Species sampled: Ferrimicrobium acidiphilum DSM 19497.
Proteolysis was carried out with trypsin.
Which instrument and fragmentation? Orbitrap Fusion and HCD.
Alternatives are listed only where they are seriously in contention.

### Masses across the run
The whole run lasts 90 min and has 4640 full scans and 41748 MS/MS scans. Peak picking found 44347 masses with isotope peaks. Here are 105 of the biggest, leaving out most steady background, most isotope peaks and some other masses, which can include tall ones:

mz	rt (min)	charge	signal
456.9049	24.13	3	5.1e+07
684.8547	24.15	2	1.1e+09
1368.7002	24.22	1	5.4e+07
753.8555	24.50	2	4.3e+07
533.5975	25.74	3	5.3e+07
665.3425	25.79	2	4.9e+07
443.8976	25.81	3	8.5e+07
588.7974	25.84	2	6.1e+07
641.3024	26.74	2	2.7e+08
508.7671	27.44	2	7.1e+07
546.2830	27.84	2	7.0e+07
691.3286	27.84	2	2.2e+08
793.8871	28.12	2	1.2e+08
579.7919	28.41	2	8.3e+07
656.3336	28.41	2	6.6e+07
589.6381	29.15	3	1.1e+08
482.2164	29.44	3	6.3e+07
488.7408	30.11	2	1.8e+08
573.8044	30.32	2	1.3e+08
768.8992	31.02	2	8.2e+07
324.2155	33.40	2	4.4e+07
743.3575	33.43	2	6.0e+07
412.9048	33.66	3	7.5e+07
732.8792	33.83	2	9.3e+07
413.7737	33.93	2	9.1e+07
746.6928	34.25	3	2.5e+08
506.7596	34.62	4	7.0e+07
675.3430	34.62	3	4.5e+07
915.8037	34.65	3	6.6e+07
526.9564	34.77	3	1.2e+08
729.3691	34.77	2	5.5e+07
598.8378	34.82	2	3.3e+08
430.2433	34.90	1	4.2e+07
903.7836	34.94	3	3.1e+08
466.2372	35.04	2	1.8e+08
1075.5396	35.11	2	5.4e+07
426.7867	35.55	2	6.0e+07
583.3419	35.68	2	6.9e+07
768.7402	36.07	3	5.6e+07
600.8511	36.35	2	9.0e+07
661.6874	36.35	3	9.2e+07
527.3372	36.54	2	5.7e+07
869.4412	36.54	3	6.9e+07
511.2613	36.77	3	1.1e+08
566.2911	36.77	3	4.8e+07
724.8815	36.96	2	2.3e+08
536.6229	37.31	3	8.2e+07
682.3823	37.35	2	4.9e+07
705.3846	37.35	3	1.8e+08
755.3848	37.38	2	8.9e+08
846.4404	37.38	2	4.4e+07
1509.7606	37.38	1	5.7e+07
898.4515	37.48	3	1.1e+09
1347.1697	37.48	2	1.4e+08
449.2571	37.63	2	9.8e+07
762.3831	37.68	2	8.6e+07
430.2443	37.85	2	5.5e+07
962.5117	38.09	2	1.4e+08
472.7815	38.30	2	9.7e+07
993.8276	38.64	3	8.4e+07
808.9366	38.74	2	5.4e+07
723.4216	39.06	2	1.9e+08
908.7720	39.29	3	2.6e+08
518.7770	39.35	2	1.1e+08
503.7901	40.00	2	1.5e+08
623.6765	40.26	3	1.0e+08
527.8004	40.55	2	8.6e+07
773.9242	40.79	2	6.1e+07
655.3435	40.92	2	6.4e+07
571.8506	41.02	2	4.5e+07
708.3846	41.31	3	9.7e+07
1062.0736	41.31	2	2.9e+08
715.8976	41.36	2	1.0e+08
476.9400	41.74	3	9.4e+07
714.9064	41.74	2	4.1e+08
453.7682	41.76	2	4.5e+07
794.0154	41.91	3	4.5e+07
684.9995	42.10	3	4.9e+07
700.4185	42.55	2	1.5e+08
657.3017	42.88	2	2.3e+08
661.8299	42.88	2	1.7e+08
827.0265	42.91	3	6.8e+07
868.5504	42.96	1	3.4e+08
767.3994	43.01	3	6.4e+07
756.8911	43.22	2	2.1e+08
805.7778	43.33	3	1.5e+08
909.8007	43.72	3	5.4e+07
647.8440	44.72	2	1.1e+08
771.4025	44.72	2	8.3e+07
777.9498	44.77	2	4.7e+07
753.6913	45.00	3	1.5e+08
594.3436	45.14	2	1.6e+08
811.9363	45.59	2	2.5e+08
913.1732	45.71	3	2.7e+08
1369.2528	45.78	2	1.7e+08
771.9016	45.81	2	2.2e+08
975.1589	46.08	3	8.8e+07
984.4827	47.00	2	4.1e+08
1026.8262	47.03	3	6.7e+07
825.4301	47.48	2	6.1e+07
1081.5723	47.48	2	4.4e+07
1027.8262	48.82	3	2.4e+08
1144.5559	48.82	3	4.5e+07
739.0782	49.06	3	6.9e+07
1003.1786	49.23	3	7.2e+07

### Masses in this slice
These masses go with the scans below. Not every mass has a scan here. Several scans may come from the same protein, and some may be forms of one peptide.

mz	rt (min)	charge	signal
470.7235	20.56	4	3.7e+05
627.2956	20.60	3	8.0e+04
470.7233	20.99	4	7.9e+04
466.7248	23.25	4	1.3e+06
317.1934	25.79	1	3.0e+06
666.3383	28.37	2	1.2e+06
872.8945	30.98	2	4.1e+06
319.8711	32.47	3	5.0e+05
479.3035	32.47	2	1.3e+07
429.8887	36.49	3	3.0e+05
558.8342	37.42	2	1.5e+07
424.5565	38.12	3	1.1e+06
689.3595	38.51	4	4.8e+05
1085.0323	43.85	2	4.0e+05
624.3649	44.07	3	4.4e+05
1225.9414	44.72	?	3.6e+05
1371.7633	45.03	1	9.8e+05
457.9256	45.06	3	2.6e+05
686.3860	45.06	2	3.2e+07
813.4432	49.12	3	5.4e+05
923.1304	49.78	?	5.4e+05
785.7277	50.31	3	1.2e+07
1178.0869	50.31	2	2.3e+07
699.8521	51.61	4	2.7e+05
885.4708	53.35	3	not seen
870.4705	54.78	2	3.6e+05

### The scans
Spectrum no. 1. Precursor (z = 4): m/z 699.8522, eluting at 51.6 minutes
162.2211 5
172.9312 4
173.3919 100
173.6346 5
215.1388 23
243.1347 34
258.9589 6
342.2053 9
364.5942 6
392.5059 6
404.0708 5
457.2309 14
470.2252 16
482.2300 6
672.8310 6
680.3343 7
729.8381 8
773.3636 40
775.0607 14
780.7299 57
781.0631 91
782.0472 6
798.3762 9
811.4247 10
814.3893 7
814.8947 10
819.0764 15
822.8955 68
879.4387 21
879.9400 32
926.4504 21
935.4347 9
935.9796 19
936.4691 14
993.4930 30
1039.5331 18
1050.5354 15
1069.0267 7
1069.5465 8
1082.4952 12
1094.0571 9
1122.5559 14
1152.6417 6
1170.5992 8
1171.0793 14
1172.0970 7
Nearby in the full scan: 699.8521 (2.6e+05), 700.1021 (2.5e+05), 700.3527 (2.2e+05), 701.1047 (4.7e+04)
Match: LEVDPGSIDLIVSNYVFHHLNDDGK
Certainty: 0.99
Protein: Putative methyltransferase YcgJ (ycgJ, A0A0D8FXX4)
Interpreted peaks:
162.2211 5 ?
172.9312 4 ?
173.3919 100 ?
173.6346 5 ?
215.1388 23 a2
243.1347 34 b2
258.9589 6 ?
342.2053 9 b3
364.5942 6 ?
392.5059 6 ?
404.0708 5 ?
457.2309 14 b4
470.2252 16 PGSID internal
482.2300 6 ?
672.8310 6 y11++
680.3343 7 b7-H2O
729.8381 8 y12++
773.3636 40 y13++
775.0607 14 ?
780.7299 57 y21+++
781.0631 91 y21+++ M+1
782.0472 6 ?
798.3762 9 y7
811.4247 10 b8
814.3893 7 y14-NH3++
814.8947 10 y14-NH3++ M+1
819.0764 15 y22+++
822.8955 68 y14++
879.4387 21 y15++
879.9400 32 y15++ M+1
926.4504 21 b9
935.4347 9 y8
935.9796 19 y16++
936.4691 14 ?
993.4930 30 y17++
1039.5331 18 b10
1050.5354 15 ?
1069.0267 7 ?
1069.5465 8 ?
1082.4952 12 y9
1094.0571 9 ?
1122.5559 14 ?
1152.6417 6 ?
1170.5992 8 y21++
1171.0793 14 ?
1172.0970 7 ?

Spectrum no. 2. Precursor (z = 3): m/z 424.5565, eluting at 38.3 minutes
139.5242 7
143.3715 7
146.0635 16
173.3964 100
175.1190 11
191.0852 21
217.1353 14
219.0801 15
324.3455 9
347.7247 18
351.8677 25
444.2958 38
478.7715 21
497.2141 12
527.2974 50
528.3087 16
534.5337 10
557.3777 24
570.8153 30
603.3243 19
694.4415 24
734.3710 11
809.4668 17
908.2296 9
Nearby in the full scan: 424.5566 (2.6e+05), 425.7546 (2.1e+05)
Match: MSPFDHLGLVR
Certainty: 0.99
Protein: Gamma-glutamylputrescine oxidoreductase (puuB2, A0A0D8FXG9)
Interpreted peaks:
139.5242 7 ?
143.3715 7 ?
146.0635 16 ?
173.3964 100 ?
175.1190 11 y1
191.0852 21 a2
217.1353 14 ?
219.0801 15 b2
324.3455 9 ?
347.7247 18 y6++
351.8677 25 y9+++
444.2958 38 y4
478.7715 21 y8++
497.2141 12 PFDH internal
527.2974 50 y9++
528.3087 16 ?
534.5337 10 ?
557.3777 24 y5
570.8153 30 y10++
603.3243 19 ?
694.4415 24 y6
734.3710 11 ?
809.4668 17 y7
908.2296 9 ?

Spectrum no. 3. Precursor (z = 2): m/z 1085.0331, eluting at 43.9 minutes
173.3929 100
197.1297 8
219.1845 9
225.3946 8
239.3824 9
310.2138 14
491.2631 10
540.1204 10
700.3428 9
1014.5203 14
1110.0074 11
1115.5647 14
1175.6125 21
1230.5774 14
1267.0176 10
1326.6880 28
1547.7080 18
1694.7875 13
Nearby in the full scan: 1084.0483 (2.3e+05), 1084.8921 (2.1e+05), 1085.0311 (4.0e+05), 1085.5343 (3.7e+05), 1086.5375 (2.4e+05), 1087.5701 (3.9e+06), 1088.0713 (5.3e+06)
Match: LTLFFDTTDTGSAVTTYTSK
Certainty: 0.90
Protein: LysM domain protein (FEAC_27610, A0A0D8FQV6)
Interpreted peaks:
173.3929 100 ?
197.1297 8 b2-H2O
219.1845 9 ?
225.3946 8 ?
239.3824 9 ?
310.2138 14 b3-H2O
491.2631 10 ?
540.1204 10 ?
700.3428 9 y6
1014.5203 14 y10
1110.0074 11 ?
1115.5647 14 y11
1175.6125 21 ?
1230.5774 14 y12
1267.0176 10 ?
1326.6880 28 ?
1547.7080 18 y15
1694.7875 13 y16

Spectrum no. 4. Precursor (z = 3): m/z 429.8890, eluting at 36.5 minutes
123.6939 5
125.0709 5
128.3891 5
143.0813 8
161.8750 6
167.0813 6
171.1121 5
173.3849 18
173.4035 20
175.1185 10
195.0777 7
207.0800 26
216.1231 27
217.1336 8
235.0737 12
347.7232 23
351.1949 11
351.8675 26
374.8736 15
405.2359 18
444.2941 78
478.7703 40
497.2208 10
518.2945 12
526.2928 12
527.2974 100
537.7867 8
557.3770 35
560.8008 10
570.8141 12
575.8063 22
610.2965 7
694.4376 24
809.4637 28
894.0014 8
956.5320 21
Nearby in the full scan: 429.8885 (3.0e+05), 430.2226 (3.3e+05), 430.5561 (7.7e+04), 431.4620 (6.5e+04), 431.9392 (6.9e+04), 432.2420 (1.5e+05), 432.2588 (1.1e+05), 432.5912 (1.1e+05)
Relative to scan 2, the neutral mass is about 16.00 Da heavier. The peaks in common include scan 2's y5, y6, y6++, y7, y8++, y9++, y9+++ and y10++. Moved by the same mass: scan 2's b2 to 235.0737.
Match: M[Oxidation]SPFDHLGLVR
Certainty: 0.99
Protein: Gamma-glutamylputrescine oxidoreductase (puuB2, A0A0D8FXG9)
Interpreted peaks:
123.6939 5 ?
125.0709 5 ?
128.3891 5 ?
143.0813 8 ?
161.8750 6 ?
167.0813 6 ?
171.1121 5 LG internal
173.3849 18 ?
173.4035 20 ?
175.1185 10 y1
195.0777 7 ?
207.0800 26 a2
216.1231 27 ?
217.1336 8 ?
235.0737 12 b2
347.7232 23 y6++
351.1949 11 ?
351.8675 26 y9+++
374.8736 15 ?
405.2359 18 y7++
444.2941 78 y4
478.7703 40 y8++
497.2208 10 ?
518.2945 12 y9-H2O++
526.2928 12 ?
527.2974 100 y9++
537.7867 8 ?
557.3770 35 y5
560.8008 10 ?
570.8141 12 y10++
575.8063 22 ?
610.2965 7 PFDHL internal
694.4376 24 y6
809.4637 28 y7
894.0014 8 ?
956.5320 21 y8

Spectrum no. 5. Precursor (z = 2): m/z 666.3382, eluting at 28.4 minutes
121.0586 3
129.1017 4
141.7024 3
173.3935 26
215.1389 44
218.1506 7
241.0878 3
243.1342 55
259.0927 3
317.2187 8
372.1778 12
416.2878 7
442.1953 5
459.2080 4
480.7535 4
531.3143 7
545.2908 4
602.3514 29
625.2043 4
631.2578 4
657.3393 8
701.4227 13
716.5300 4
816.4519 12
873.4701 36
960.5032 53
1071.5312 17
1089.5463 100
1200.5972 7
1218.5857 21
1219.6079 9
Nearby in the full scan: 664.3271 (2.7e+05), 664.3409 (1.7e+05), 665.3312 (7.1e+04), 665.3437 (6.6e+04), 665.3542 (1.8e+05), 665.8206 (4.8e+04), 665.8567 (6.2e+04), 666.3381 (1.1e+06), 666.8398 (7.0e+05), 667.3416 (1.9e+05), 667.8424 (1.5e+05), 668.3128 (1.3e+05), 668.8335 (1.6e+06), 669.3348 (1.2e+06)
Match: IEESGDVADVVAK
Certainty: 0.99
Protein: Arginine--tRNA ligase (argS, A0A0D8FYN6)
Interpreted peaks:
121.0586 3 ?
129.1017 4 y1-H2O
141.7024 3 ?
173.3935 26 ?
215.1389 44 a2
218.1506 7 y2
241.0878 3 ?
243.1342 55 b2
259.0927 3 EE internal
317.2187 8 y3
372.1778 12 b3
416.2878 7 y4
442.1953 5 ?
459.2080 4 b4
480.7535 4 y10++
531.3143 7 y5
545.2908 4 ?
602.3514 29 y6
625.2043 4 ?
631.2578 4 b6
657.3393 8 parent-H2O++
701.4227 13 y7
716.5300 4 ?
816.4519 12 y8
873.4701 36 y9
960.5032 53 y10
1071.5312 17 y11-H2O
1089.5463 100 y11
1200.5972 7 ?
1218.5857 21 y12
1219.6079 9 ?

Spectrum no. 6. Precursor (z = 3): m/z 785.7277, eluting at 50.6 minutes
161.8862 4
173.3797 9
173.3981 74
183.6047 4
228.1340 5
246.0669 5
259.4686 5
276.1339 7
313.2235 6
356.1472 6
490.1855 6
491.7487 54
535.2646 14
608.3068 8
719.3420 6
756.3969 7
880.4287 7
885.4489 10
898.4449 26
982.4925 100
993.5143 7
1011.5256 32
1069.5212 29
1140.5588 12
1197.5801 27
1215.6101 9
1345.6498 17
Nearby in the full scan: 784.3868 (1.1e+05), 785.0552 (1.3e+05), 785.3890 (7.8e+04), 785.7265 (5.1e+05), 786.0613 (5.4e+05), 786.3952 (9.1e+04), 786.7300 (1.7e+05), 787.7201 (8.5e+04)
Match: LGGLWQDGALFGASPEEAFYVK
Certainty: 0.90
Protein: Phage tail sheath protein (FEAC_28460, A0A0D8FR14)
Interpreted peaks:
161.8862 4 ?
173.3797 9 ?
173.3981 74 ?
183.6047 4 ?
228.1340 5 b3
246.0669 5 ?
259.4686 5 ?
276.1339 7 FGA internal
313.2235 6 ?
356.1472 6 PEE internal
490.1855 6 ?
491.7487 54 y8++
535.2646 14 y9++
608.3068 8 ?
719.3420 6 ?
756.3969 7 y6
880.4287 7 b9-H2O
885.4489 10 ?
898.4449 26 b9
982.4925 100 y8
993.5143 7 b10-H2O
1011.5256 32 b10
1069.5212 29 y9
1140.5588 12 y10
1197.5801 27 y11
1215.6101 9 b12
1345.6498 17 ?

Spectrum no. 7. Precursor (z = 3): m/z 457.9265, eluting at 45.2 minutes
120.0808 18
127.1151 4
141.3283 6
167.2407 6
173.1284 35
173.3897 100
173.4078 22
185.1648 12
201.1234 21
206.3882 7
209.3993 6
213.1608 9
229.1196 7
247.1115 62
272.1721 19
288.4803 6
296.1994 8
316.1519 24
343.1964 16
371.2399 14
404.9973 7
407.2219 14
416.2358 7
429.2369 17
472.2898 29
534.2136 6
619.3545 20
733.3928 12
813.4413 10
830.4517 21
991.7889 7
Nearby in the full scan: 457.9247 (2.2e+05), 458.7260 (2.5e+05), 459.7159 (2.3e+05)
Match: SLDLIPNFTVPR
Certainty: 0.99
Protein: Protein translocase subunit SecY (secY, A0A0D8FYR4)
Interpreted peaks:
120.0808 18 imm. F
127.1151 4 ?
141.3283 6 ?
167.2407 6 ?
173.1284 35 a2
173.3897 100 ?
173.4078 22 ?
185.1648 12 ?
201.1234 21 b2
206.3882 7 ?
209.3993 6 ?
213.1608 9 ?
229.1196 7 LD internal
247.1115 62 ?
272.1721 19 y2
288.4803 6 ?
296.1994 8 ?
316.1519 24 b3
343.1964 16 ?
371.2399 14 y3
404.9973 7 ?
407.2219 14 y7-NH3++
416.2358 7 ?
429.2369 17 b4
472.2898 29 y4
534.2136 6 ?
619.3545 20 y5
733.3928 12 y6
813.4413 10 y7-NH3
830.4517 21 y7
991.7889 7 ?

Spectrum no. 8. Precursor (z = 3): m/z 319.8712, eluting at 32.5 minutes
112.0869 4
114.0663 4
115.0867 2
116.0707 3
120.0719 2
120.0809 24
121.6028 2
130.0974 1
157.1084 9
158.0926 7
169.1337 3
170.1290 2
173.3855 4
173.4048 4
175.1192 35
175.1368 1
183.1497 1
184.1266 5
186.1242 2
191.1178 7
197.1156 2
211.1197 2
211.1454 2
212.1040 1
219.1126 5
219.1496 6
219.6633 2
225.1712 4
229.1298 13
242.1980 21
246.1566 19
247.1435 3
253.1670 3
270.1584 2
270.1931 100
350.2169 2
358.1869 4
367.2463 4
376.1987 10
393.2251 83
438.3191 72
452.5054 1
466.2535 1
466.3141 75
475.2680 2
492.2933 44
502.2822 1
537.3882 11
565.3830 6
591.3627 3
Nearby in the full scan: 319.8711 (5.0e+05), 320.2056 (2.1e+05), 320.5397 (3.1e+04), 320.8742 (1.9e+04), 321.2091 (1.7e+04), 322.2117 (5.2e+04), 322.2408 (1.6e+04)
Match: RIPVVFAR
Certainty: 0.99
Protein: Protein translocase subunit SecY (secY, A0A0D8FYR4)
Interpreted peaks:
112.0869 4 imm. R-NH3
114.0663 4 ?
115.0867 2 ?
116.0707 3 ?
120.0719 2 ?
120.0809 24 imm. F
121.6028 2 ?
130.0974 1 ?
157.1084 9 y1-H2O
158.0926 7 y1-NH3
169.1337 3 ?
170.1290 2 ?
173.3855 4 ?
173.4048 4 ?
175.1192 35 y1
175.1368 1 ?
183.1497 1 IP-CO internal
184.1266 5 b3++
186.1242 2 ?
191.1178 7 FA-CO internal
197.1156 2 y3++
211.1197 2 ?
211.1454 2 IP internal
212.1040 1 ?
219.1126 5 FA internal
219.1496 6 VF-CO internal
219.6633 2 ?
225.1712 4 ?
229.1298 13 y2-NH3
242.1980 21 a2
246.1566 19 y2
247.1435 3 VF internal
253.1670 3 b2-NH3
270.1584 2 ?
270.1931 100 b2
350.2169 2 b3-NH3
358.1869 4 ?
367.2463 4 b3
376.1987 10 y3-NH3
393.2251 83 y3
438.3191 72 a4
452.5054 1 ?
466.2535 1 ?
466.3141 75 b4
475.2680 2 y4-NH3
492.2933 44 y4
502.2822 1 ?
537.3882 11 a5
565.3830 6 b5
591.3627 3 y5

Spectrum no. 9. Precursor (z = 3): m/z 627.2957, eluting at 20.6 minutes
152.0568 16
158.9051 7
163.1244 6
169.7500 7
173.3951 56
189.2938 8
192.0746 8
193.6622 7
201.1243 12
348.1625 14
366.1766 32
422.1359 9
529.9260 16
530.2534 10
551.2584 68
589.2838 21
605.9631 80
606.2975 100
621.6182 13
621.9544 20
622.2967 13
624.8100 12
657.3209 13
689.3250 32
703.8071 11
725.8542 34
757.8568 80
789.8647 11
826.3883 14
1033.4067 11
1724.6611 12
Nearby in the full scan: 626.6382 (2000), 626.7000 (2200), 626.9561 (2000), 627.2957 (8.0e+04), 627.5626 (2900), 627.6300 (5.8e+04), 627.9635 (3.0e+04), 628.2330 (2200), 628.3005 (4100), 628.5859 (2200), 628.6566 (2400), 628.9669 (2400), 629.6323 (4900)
Match: DIHHEDREQM[Oxidation]VVAER
Certainty: 0.90
Protein: 18 kDa heat shock protein (FEAC_27360, A0A0D8FTF7)
Interpreted peaks:
152.0568 16 ?
158.9051 7 ?
163.1244 6 ?
169.7500 7 ?
173.3951 56 ?
189.2938 8 ?
192.0746 8 ?
193.6622 7 ?
201.1243 12 a2
348.1625 14 b3-H2O
366.1766 32 b3
422.1359 9 ?
529.9260 16 ?
530.2534 10 ?
551.2584 68 y13+++
589.2838 21 ?
605.9631 80 parent-CH4SO+++
606.2975 100 parent-CH4SO+++ M+1
621.6182 13 parent-NH3+++
621.9544 20 parent-NH3+++ M+1
622.2967 13 ?
624.8100 12 y10++
657.3209 13 ?
689.3250 32 y11++
703.8071 11 b11++
725.8542 34 y12-CH4SO++
757.8568 80 y12++
789.8647 11 ?
826.3883 14 y13++
1033.4067 11 ?
1724.6611 12 ?

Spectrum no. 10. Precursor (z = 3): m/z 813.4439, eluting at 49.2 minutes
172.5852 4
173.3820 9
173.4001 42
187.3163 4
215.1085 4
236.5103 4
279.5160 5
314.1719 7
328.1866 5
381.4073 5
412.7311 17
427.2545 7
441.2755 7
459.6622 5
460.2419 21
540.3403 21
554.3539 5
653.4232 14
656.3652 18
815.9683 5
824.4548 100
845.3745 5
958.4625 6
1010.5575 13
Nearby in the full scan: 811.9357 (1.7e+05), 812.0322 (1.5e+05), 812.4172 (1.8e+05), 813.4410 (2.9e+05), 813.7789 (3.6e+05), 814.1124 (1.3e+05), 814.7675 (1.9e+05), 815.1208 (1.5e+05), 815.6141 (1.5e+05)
Match: VDVLLIGNLGADTFSVPAPVPTDK
Certainty: 0.90
Protein: Molybdopterin molybdenumtransferase (moeA, A0A0D8FYS6)
Interpreted peaks:
172.5852 4 ?
173.3820 9 ?
173.4001 42 ?
187.3163 4 ?
215.1085 4 ?
236.5103 4 ?
279.5160 5 ?
314.1719 7 b3
328.1866 5 DVL internal
381.4073 5 ?
412.7311 17 y8++
427.2545 7 b4
441.2755 7 DVLL internal
459.6622 5 ?
460.2419 21 y4
540.3403 21 b5
554.3539 5 ?
653.4232 14 b6
656.3652 18 y6
815.9683 5 ?
824.4548 100 y8
845.3745 5 ?
958.4625 6 ?
1010.5575 13 y10

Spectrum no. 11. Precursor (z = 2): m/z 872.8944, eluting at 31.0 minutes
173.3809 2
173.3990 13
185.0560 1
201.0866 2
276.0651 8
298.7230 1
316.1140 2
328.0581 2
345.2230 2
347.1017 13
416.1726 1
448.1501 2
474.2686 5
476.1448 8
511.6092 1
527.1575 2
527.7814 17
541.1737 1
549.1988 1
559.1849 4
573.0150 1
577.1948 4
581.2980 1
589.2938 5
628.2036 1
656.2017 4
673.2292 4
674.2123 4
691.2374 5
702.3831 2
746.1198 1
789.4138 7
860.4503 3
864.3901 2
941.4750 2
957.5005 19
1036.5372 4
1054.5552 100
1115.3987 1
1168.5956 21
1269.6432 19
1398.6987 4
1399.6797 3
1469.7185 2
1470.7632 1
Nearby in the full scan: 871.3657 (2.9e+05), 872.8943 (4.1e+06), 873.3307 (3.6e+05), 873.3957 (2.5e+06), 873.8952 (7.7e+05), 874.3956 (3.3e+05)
Match: C[Carbamidomethyl]DAETNPPASIDEGRL
Certainty: 0.99
Protein: Phage tail sheath protein (FEAC_28460, A0A0D8FR14)
Interpreted peaks:
173.3809 2 ?
173.3990 13 ?
185.0560 1 ?
201.0866 2 AE internal
276.0651 8 b2
298.7230 1 ?
316.1140 2 DAE internal
328.0581 2 ?
345.2230 2 y3
347.1017 13 b3
416.1726 1 ?
448.1501 2 a4
474.2686 5 y4
476.1448 8 b4
511.6092 1 ?
527.1575 2 ?
527.7814 17 y10++
541.1737 1 ?
549.1988 1 a5
559.1849 4 b5-H2O
573.0150 1 ?
577.1948 4 b5
581.2980 1 PPASID internal
589.2938 5 y5
628.2036 1 ?
656.2017 4 ?
673.2292 4 b6-H2O
674.2123 4 b6-NH3
691.2374 5 b6
702.3831 2 y6
746.1198 1 ?
789.4138 7 y7
860.4503 3 y8
864.3901 2 parent-NH3++
941.4750 2 ?
957.5005 19 y9
1036.5372 4 y10-H2O
1054.5552 100 y10
1115.3987 1 ?
1168.5956 21 y11
1269.6432 19 y12
1398.6987 4 y13
1399.6797 3 ?
1469.7185 2 y14
1470.7632 1 ?

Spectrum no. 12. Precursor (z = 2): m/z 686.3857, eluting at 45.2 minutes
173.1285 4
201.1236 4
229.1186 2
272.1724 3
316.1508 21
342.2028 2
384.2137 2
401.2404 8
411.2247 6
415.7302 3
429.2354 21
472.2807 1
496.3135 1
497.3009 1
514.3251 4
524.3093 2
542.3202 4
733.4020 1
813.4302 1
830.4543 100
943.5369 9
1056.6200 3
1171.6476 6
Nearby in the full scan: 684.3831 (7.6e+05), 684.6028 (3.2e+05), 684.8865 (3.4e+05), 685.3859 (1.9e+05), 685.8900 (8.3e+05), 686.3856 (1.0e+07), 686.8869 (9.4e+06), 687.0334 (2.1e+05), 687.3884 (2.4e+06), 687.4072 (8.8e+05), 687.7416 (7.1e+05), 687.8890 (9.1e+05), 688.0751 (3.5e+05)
The same neutral mass as scan 7, at another charge and at about the same time. The peaks in common include scan 7's b2, b3, b4, y2, y6 and y7.
Match: SLDLIPNFTVPR
Certainty: 0.99
Protein: Protein translocase subunit SecY (secY, A0A0D8FYR4)
Interpreted peaks:
173.1285 4 a2
201.1236 4 b2
229.1186 2 LD internal
272.1724 3 y2
316.1508 21 b3
342.2028 2 LDL internal
384.2137 2 ?
401.2404 8 a4
411.2247 6 b4-H2O
415.7302 3 y7++
429.2354 21 b4
472.2807 1 ?
496.3135 1 ?
497.3009 1 ?
514.3251 4 a5
524.3093 2 b5-H2O
542.3202 4 b5
733.4020 1 y6
813.4302 1 y7-NH3
830.4543 100 y7
943.5369 9 y8
1056.6200 3 y9
1171.6476 6 y10

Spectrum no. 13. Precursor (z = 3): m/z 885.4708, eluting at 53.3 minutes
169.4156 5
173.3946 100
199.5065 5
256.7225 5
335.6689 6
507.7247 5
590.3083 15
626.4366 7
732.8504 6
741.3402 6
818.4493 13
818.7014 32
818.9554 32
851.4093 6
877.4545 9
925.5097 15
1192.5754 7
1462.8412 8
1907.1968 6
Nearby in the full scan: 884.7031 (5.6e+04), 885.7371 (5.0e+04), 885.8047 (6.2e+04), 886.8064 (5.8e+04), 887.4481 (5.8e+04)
Match: RGELEAGLVPDVLLWESLSPGNFR
Certainty: 0.60
Other candidates: something else 0.40
Protein: DUF4268 domain-containing protein (FEAC_03630, A0A0D8FXP1), if the peptide is right
Interpreted peaks:
169.4156 5 ?
173.3946 100 ?
199.5065 5 ?
256.7225 5 ?
335.6689 6 ?
507.7247 5 ?
590.3083 15 y5
626.4366 7 ?
732.8504 6 ?
741.3402 6 ?
818.4493 13 ?
818.7014 32 ?
818.9554 32 ?
851.4093 6 ?
877.4545 9 y8
925.5097 15 b9
1192.5754 7 y10
1462.8412 8 b14
1907.1968 6 ?

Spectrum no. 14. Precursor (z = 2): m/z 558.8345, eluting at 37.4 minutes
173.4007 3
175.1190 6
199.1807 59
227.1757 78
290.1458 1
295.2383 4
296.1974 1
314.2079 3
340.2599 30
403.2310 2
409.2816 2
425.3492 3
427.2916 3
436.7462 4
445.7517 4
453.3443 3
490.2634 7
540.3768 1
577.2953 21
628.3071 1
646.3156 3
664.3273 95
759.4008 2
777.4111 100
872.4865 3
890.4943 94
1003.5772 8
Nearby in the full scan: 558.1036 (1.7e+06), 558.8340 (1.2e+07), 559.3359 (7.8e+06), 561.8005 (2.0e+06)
Match: LLILSSSIDR
Certainty: 0.99
Protein: Arginine--tRNA ligase (argS, A0A0D8FYN6)
Interpreted peaks:
173.4007 3 ?
175.1190 6 y1
199.1807 59 a2
227.1757 78 b2
290.1458 1 y2
295.2383 4 ?
296.1974 1 ILS-H2O internal
314.2079 3 ILS internal
340.2599 30 b3
403.2310 2 y3
409.2816 2 ?
425.3492 3 a4
427.2916 3 LILS internal
436.7462 4 y8-H2O++
445.7517 4 y8++
453.3443 3 b4
490.2634 7 y4
540.3768 1 b5
577.2953 21 y5
628.3071 1 ?
646.3156 3 y6-H2O
664.3273 95 y6
759.4008 2 y7-H2O
777.4111 100 y7
872.4865 3 y8-H2O
890.4943 94 y8
1003.5772 8 y9

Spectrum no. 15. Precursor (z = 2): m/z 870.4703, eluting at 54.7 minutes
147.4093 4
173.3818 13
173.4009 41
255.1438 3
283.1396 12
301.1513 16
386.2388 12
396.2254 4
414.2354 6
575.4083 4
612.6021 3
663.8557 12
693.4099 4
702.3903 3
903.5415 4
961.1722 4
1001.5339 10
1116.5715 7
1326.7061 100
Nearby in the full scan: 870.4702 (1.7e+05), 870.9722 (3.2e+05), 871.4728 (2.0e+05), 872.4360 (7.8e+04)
Match: AGTAIPLDWLVQ[Deamidated]ELGR
Certainty: 0.85
Other candidates: something else 0.15
Protein: Arginine--tRNA ligase (argS, A0A0D8FYN6)
Interpreted peaks:
147.4093 4 ?
173.3818 13 ?
173.4009 41 ?
255.1438 3 ?
283.1396 12 b4-H2O
301.1513 16 b4
386.2388 12 a5
396.2254 4 b5-H2O
414.2354 6 b5
575.4083 4 ?
612.6021 3 ?
663.8557 12 y11++
693.4099 4 ?
702.3903 3 ?
903.5415 4 ?
961.1722 4 ?
1001.5339 10 y8
1116.5715 7 y9
1326.7061 100 y11

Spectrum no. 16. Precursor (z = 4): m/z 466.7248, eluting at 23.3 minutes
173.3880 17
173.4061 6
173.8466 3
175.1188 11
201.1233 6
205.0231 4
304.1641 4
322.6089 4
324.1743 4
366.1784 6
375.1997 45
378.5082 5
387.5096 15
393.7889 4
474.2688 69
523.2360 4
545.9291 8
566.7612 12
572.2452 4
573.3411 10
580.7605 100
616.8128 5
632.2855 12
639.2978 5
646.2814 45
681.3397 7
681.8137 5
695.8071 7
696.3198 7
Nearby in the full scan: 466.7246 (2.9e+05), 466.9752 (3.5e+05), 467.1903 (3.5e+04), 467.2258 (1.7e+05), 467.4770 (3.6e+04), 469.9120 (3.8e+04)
Relative to scan 9, the neutral mass is about 16.00 Da lighter. Shared peaks include scan 9's b3. Shifted by that mass, divided by the ion's charge: scan 9's b11++ to 695.8071, y10++ to 616.8128, y11++ to 681.3397, y13+++ to 545.9291.
Match: DIHHEDREQMVVAER
Certainty: 0.99
Protein: 18 kDa heat shock protein (FEAC_27360, A0A0D8FTF7)
Interpreted peaks:
173.3880 17 ?
173.4061 6 ?
173.8466 3 ?
175.1188 11 y1
201.1233 6 a2
205.0231 4 ?
304.1641 4 y2
322.6089 4 ?
324.1743 4 ?
366.1784 6 b3
375.1997 45 y3
378.5082 5 ?
387.5096 15 b9+++
393.7889 4 ?
474.2688 69 y4
523.2360 4 ?
545.9291 8 y13+++
566.7612 12 ?
572.2452 4 b9-NH3++
573.3411 10 y5
580.7605 100 b9++
616.8128 5 y10++
632.2855 12 b5
639.2978 5 ?
646.2814 45 b10++
681.3397 7 y11++
681.8137 5 ?
695.8071 7 b11++
696.3198 7 ?

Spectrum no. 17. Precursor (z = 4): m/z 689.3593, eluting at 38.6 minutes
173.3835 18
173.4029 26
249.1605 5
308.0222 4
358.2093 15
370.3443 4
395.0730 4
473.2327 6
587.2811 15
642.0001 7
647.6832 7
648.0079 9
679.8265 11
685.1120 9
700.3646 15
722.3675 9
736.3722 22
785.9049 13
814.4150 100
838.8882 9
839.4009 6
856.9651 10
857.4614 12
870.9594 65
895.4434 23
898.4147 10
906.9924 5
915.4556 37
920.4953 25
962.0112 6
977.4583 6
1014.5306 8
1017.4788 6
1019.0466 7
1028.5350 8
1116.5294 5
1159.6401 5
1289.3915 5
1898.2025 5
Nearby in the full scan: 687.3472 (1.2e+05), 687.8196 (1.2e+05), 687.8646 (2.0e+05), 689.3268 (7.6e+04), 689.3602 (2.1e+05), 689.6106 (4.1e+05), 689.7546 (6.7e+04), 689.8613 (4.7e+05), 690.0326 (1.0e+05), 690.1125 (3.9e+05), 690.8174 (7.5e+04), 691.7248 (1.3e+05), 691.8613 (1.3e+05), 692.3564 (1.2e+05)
Match: GSENHGSVVSHPGLIVGLVTNINDPNK
Certainty: 0.90
Protein: Phage-like baseplate assembly protein (FEAC_27600, A0A0D8FQF9)
Interpreted peaks:
173.3835 18 ?
173.4029 26 ?
249.1605 5 ?
308.0222 4 ?
358.2093 15 y3
370.3443 4 ?
395.0730 4 ?
473.2327 6 y4
587.2811 15 y5
642.0001 7 ?
647.6832 7 b20+++
648.0079 9 ?
679.8265 11 b14++
685.1120 9 parent-NH3++++
700.3646 15 y6
722.3675 9 ?
736.3722 22 b15++
785.9049 13 b16++
814.4150 100 y7
838.8882 9 ?
839.4009 6 ?
856.9651 10 ?
857.4614 12 ?
870.9594 65 b18++
895.4434 23 ?
898.4147 10 ?
906.9924 5 ?
915.4556 37 y8
920.4953 25 b19++
962.0112 6 b20-H2O++
977.4583 6 ?
1014.5306 8 y9
1017.4788 6 ?
1019.0466 7 b21-H2O++
1028.5350 8 ?
1116.5294 5 ?
1159.6401 5 ?
1289.3915 5 ?
1898.2025 5 ?

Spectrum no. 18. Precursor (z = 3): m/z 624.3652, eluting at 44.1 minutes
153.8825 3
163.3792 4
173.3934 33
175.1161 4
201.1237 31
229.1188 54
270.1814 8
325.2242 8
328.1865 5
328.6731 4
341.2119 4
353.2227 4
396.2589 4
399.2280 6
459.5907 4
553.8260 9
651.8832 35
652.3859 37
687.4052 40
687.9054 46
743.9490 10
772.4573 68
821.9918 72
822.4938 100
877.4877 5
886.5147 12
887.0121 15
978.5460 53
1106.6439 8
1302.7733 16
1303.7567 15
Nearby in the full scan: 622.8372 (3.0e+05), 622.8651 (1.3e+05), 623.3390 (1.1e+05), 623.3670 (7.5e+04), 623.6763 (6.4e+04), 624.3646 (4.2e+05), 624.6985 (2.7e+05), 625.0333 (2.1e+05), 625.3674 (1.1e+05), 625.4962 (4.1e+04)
Match: VEVGIAPVKPAEFVIFR
Certainty: 0.99
Protein: Phage tail sheath protein (FEAC_28460, A0A0D8FR14)
Interpreted peaks:
153.8825 3 ?
163.3792 4 ?
173.3934 33 ?
175.1161 4 y1
201.1237 31 a2
229.1188 54 b2
270.1814 8 VGI internal
325.2242 8 PVK internal
328.1865 5 b3
328.6731 4 ?
341.2119 4 y5++
353.2227 4 ?
396.2589 4 ?
399.2280 6 EVGI internal
459.5907 4 ?
553.8260 9 y9++
651.8832 35 y11++
652.3859 37 y11++ M+1
687.4052 40 y12++
687.9054 46 y12++ M+1
743.9490 10 y13++
772.4573 68 y14++
821.9918 72 y15++
822.4938 100 y15++ M+1
877.4877 5 ?
886.5147 12 y16++
887.0121 15 y16++ M+1
978.5460 53 y8
1106.6439 8 y9
1302.7733 16 y11
1303.7567 15 ?

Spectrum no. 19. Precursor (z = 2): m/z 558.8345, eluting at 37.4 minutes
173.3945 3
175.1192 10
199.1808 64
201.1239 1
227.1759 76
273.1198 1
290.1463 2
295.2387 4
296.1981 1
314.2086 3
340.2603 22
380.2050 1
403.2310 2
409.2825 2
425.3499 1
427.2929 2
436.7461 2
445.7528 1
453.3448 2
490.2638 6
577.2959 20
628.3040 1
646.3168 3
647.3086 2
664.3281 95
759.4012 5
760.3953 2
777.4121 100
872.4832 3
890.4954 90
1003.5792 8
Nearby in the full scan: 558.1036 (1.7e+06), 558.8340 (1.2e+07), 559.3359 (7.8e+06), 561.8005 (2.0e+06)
The same precursor as scan 14 and at about the same time. Recurring here: scan 14's y3, y4, y5, y6, y7, y8, y8++ and y9.
Match: LLILSSSIDR
Certainty: 0.99
Protein: Arginine--tRNA ligase (argS, A0A0D8FYN6)
Interpreted peaks:
173.3945 3 ?
175.1192 10 y1
199.1808 64 a2
201.1239 1 LS internal
227.1759 76 b2
273.1198 1 y2-NH3
290.1463 2 y2
295.2387 4 ?
296.1981 1 ILS-H2O internal
314.2086 3 ILS internal
340.2603 22 b3
380.2050 1 y7-H2O++
403.2310 2 y3
409.2825 2 ?
425.3499 1 a4
427.2929 2 LILS internal
436.7461 2 y8-H2O++
445.7528 1 y8++
453.3448 2 b4
490.2638 6 y4
577.2959 20 y5
628.3040 1 ?
646.3168 3 y6-H2O
647.3086 2 ?
664.3281 95 y6
759.4012 5 y7-H2O
760.3953 2 ?
777.4121 100 y7
872.4832 3 y8-H2O
890.4954 90 y8
1003.5792 8 y9

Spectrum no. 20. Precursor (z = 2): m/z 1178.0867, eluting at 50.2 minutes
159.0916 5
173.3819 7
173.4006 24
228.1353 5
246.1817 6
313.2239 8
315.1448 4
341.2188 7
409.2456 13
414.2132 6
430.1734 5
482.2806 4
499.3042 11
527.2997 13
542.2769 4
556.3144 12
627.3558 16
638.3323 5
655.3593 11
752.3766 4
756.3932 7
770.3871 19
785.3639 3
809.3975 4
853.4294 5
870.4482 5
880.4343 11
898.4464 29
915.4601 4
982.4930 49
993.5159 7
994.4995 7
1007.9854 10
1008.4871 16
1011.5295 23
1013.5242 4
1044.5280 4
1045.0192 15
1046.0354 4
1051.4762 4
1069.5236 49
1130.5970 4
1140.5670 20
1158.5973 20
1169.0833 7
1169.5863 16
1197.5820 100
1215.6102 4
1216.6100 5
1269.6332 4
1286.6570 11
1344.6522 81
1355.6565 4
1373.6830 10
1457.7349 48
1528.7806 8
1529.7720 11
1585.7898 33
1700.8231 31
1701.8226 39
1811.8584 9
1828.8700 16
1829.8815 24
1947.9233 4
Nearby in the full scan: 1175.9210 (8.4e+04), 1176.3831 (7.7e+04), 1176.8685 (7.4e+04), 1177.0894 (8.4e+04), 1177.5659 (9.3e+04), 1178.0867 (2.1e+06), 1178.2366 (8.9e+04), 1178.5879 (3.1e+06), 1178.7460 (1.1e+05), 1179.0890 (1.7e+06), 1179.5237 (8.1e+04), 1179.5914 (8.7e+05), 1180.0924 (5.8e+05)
Same neutral mass as scan 6, in a different charge state and at about the same time. The peaks in common include that scan's b9, b10, b12, y6, y8, y9, y10 and y11.
Match: LGGLWQDGALFGASPEEAFYVK
Certainty: 0.99
Protein: Phage tail sheath protein (FEAC_28460, A0A0D8FR14)
Interpreted peaks:
159.0916 5 imm. W
173.3819 7 ?
173.4006 24 ?
228.1353 5 b3
246.1817 6 y2
313.2239 8 a4
315.1448 4 WQ internal
341.2188 7 b4
409.2456 13 y3
414.2132 6 GGLW internal
430.1734 5 WQD internal
482.2806 4 ?
499.3042 11 a5
527.2997 13 b5
542.2769 4 ?
556.3144 12 y4
627.3558 16 y5
638.3323 5 b6-NH3
655.3593 11 b6
752.3766 4 b7-H2O
756.3932 7 y6
770.3871 19 b7
785.3639 3 ?
809.3975 4 b8-H2O
853.4294 5 ?
870.4482 5 a9
880.4343 11 b9-H2O
898.4464 29 b9
915.4601 4 ?
982.4930 49 y8
993.5159 7 b10-H2O
994.4995 7 b10-NH3
1007.9854 10 y18++
1008.4871 16 y18++ M+1
1011.5295 23 b10
1013.5242 4 ?
1044.5280 4 ?
1045.0192 15 ?
1046.0354 4 ?
1051.4762 4 ?
1069.5236 49 y9
1130.5970 4 a11
1140.5670 20 y10
1158.5973 20 b11
1169.0833 7 parent-H2O++
1169.5863 16 parent-NH3++
1197.5820 100 y11
1215.6102 4 b12
1216.6100 5 b12 M+1
1269.6332 4 b13-NH3
1286.6570 11 b13
1344.6522 81 y12
1355.6565 4 ?
1373.6830 10 b14
1457.7349 48 y13
1528.7806 8 y14
1529.7720 11 y14 M+1
1585.7898 33 y15
1700.8231 31 y16
1701.8226 39 y16 M+1
1811.8584 9 y17-NH3
1828.8700 16 y17
1829.8815 24 y17 M+1
1947.9233 4 ?

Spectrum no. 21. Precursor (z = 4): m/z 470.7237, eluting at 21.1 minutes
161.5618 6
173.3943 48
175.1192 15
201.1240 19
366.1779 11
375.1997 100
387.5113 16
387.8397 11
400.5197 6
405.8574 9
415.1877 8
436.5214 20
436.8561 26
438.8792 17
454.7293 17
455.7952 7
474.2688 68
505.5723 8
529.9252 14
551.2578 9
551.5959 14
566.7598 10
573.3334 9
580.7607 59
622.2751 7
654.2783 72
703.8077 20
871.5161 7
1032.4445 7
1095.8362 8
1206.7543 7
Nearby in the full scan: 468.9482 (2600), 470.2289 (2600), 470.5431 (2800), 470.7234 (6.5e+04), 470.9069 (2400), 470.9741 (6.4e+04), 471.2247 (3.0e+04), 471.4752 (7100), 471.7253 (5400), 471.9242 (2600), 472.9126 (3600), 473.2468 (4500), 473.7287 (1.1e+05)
Same neutral mass as scan 9, in a different charge state. Recurring here: that scan's b3, b11++ and y13+++.
Match: DIHHEDREQM[Oxidation]VVAER
Certainty: 0.99
Protein: 18 kDa heat shock protein (FEAC_27360, A0A0D8FTF7)
Interpreted peaks:
161.5618 6 ?
173.3943 48 ?
175.1192 15 y1
201.1240 19 a2
366.1779 11 b3
375.1997 100 y3
387.5113 16 b9+++
387.8397 11 ?
400.5197 6 ?
405.8574 9 ?
415.1877 8 ?
436.5214 20 b10+++
436.8561 26 b10+++ M+1
438.8792 17 ?
454.7293 17 ?
455.7952 7 ?
474.2688 68 y4
505.5723 8 y12+++
529.9252 14 ?
551.2578 9 y13+++
551.5959 14 y13+++ M+1
566.7598 10 ?
573.3334 9 y5
580.7607 59 b9++
622.2751 7 ?
654.2783 72 b10++
703.8077 20 b11++
871.5161 7 ?
1032.4445 7 b8
1095.8362 8 ?
1206.7543 7 ?

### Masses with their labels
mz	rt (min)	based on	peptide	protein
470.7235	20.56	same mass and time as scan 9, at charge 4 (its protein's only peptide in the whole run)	DIHHEDREQM[Oxidation]VVAER	18 kDa heat shock protein (A0A0D8FTF7) (rests on one peptide)
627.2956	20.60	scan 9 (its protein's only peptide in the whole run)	DIHHEDREQM[Oxidation]VVAER	18 kDa heat shock protein (A0A0D8FTF7) (rests on one peptide)
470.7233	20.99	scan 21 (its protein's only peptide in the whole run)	DIHHEDREQM[Oxidation]VVAER	18 kDa heat shock protein (A0A0D8FTF7) (rests on one peptide)
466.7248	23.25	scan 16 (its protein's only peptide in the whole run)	DIHHEDREQMVVAER	18 kDa heat shock protein (A0A0D8FTF7) (rests on one peptide)
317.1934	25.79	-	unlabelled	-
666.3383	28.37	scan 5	IEESGDVADVVAK	argS
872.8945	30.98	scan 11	C[Carbamidomethyl]DAETNPPASIDEGRL	Phage tail sheath protein (A0A0D8FR14)
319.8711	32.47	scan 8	RIPVVFAR	secY
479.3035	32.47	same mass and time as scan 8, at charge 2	RIPVVFAR	secY
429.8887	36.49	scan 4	M[Oxidation]SPFDHLGLVR	puuB2
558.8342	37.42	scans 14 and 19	LLILSSSIDR	argS
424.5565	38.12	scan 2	MSPFDHLGLVR	puuB2
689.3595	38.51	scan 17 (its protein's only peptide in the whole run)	GSENHGSVVSHPGLIVGLVTNINDPNK	Phage-like baseplate assembly protein (A0A0D8FQF9) (rests on one peptide)
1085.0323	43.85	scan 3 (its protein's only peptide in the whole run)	LTLFFDTTDTGSAVTTYTSK	LysM domain protein (A0A0D8FQV6) (rests on one peptide)
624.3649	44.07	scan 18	VEVGIAPVKPAEFVIFR	Phage tail sheath protein (A0A0D8FR14)
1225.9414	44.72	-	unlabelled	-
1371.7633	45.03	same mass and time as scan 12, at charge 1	SLDLIPNFTVPR	secY
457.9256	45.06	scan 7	SLDLIPNFTVPR	secY
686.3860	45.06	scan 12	SLDLIPNFTVPR	secY
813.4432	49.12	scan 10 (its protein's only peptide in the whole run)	VDVLLIGNLGADTFSVPAPVPTDK	moeA (rests on one peptide)
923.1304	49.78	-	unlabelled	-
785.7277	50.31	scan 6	LGGLWQDGALFGASPEEAFYVK	Phage tail sheath protein (A0A0D8FR14)
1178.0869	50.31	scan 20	LGGLWQDGALFGASPEEAFYVK	Phage tail sheath protein (A0A0D8FR14)
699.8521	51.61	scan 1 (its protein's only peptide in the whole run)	LEVDPGSIDLIVSNYVFHHLNDDGK	ycgJ (rests on one peptide)
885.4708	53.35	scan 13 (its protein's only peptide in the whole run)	RGELEAGLVPDVLLWESLSPGNFR (uncertain)	DUF4268 domain-containing protein (A0A0D8FXP1), if the peptide is right (rests on one peptide)
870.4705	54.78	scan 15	AGTAIPLDWLVQ[Deamidated]ELGR	argS

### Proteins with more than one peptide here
- Scans 5, 14, 15 and 19: 3 peptides of Arginine--tRNA ligase (argS, A0A0D8FYN6). These scans cover residues 248-260, 370-385 and 390-399 of its 540 residues.
- Scans 6, 11, 18 and 20: 3 peptides of Phage tail sheath protein (FEAC_28460, A0A0D8FR14). These scans cover residues 457-494 and 496-512 of its 521 residues.
- Scans 7, 8 and 12: 2 peptides of Protein translocase subunit SecY (secY, A0A0D8FYR4). These scans cover residues 148-159 and 241-248 of its 431 residues.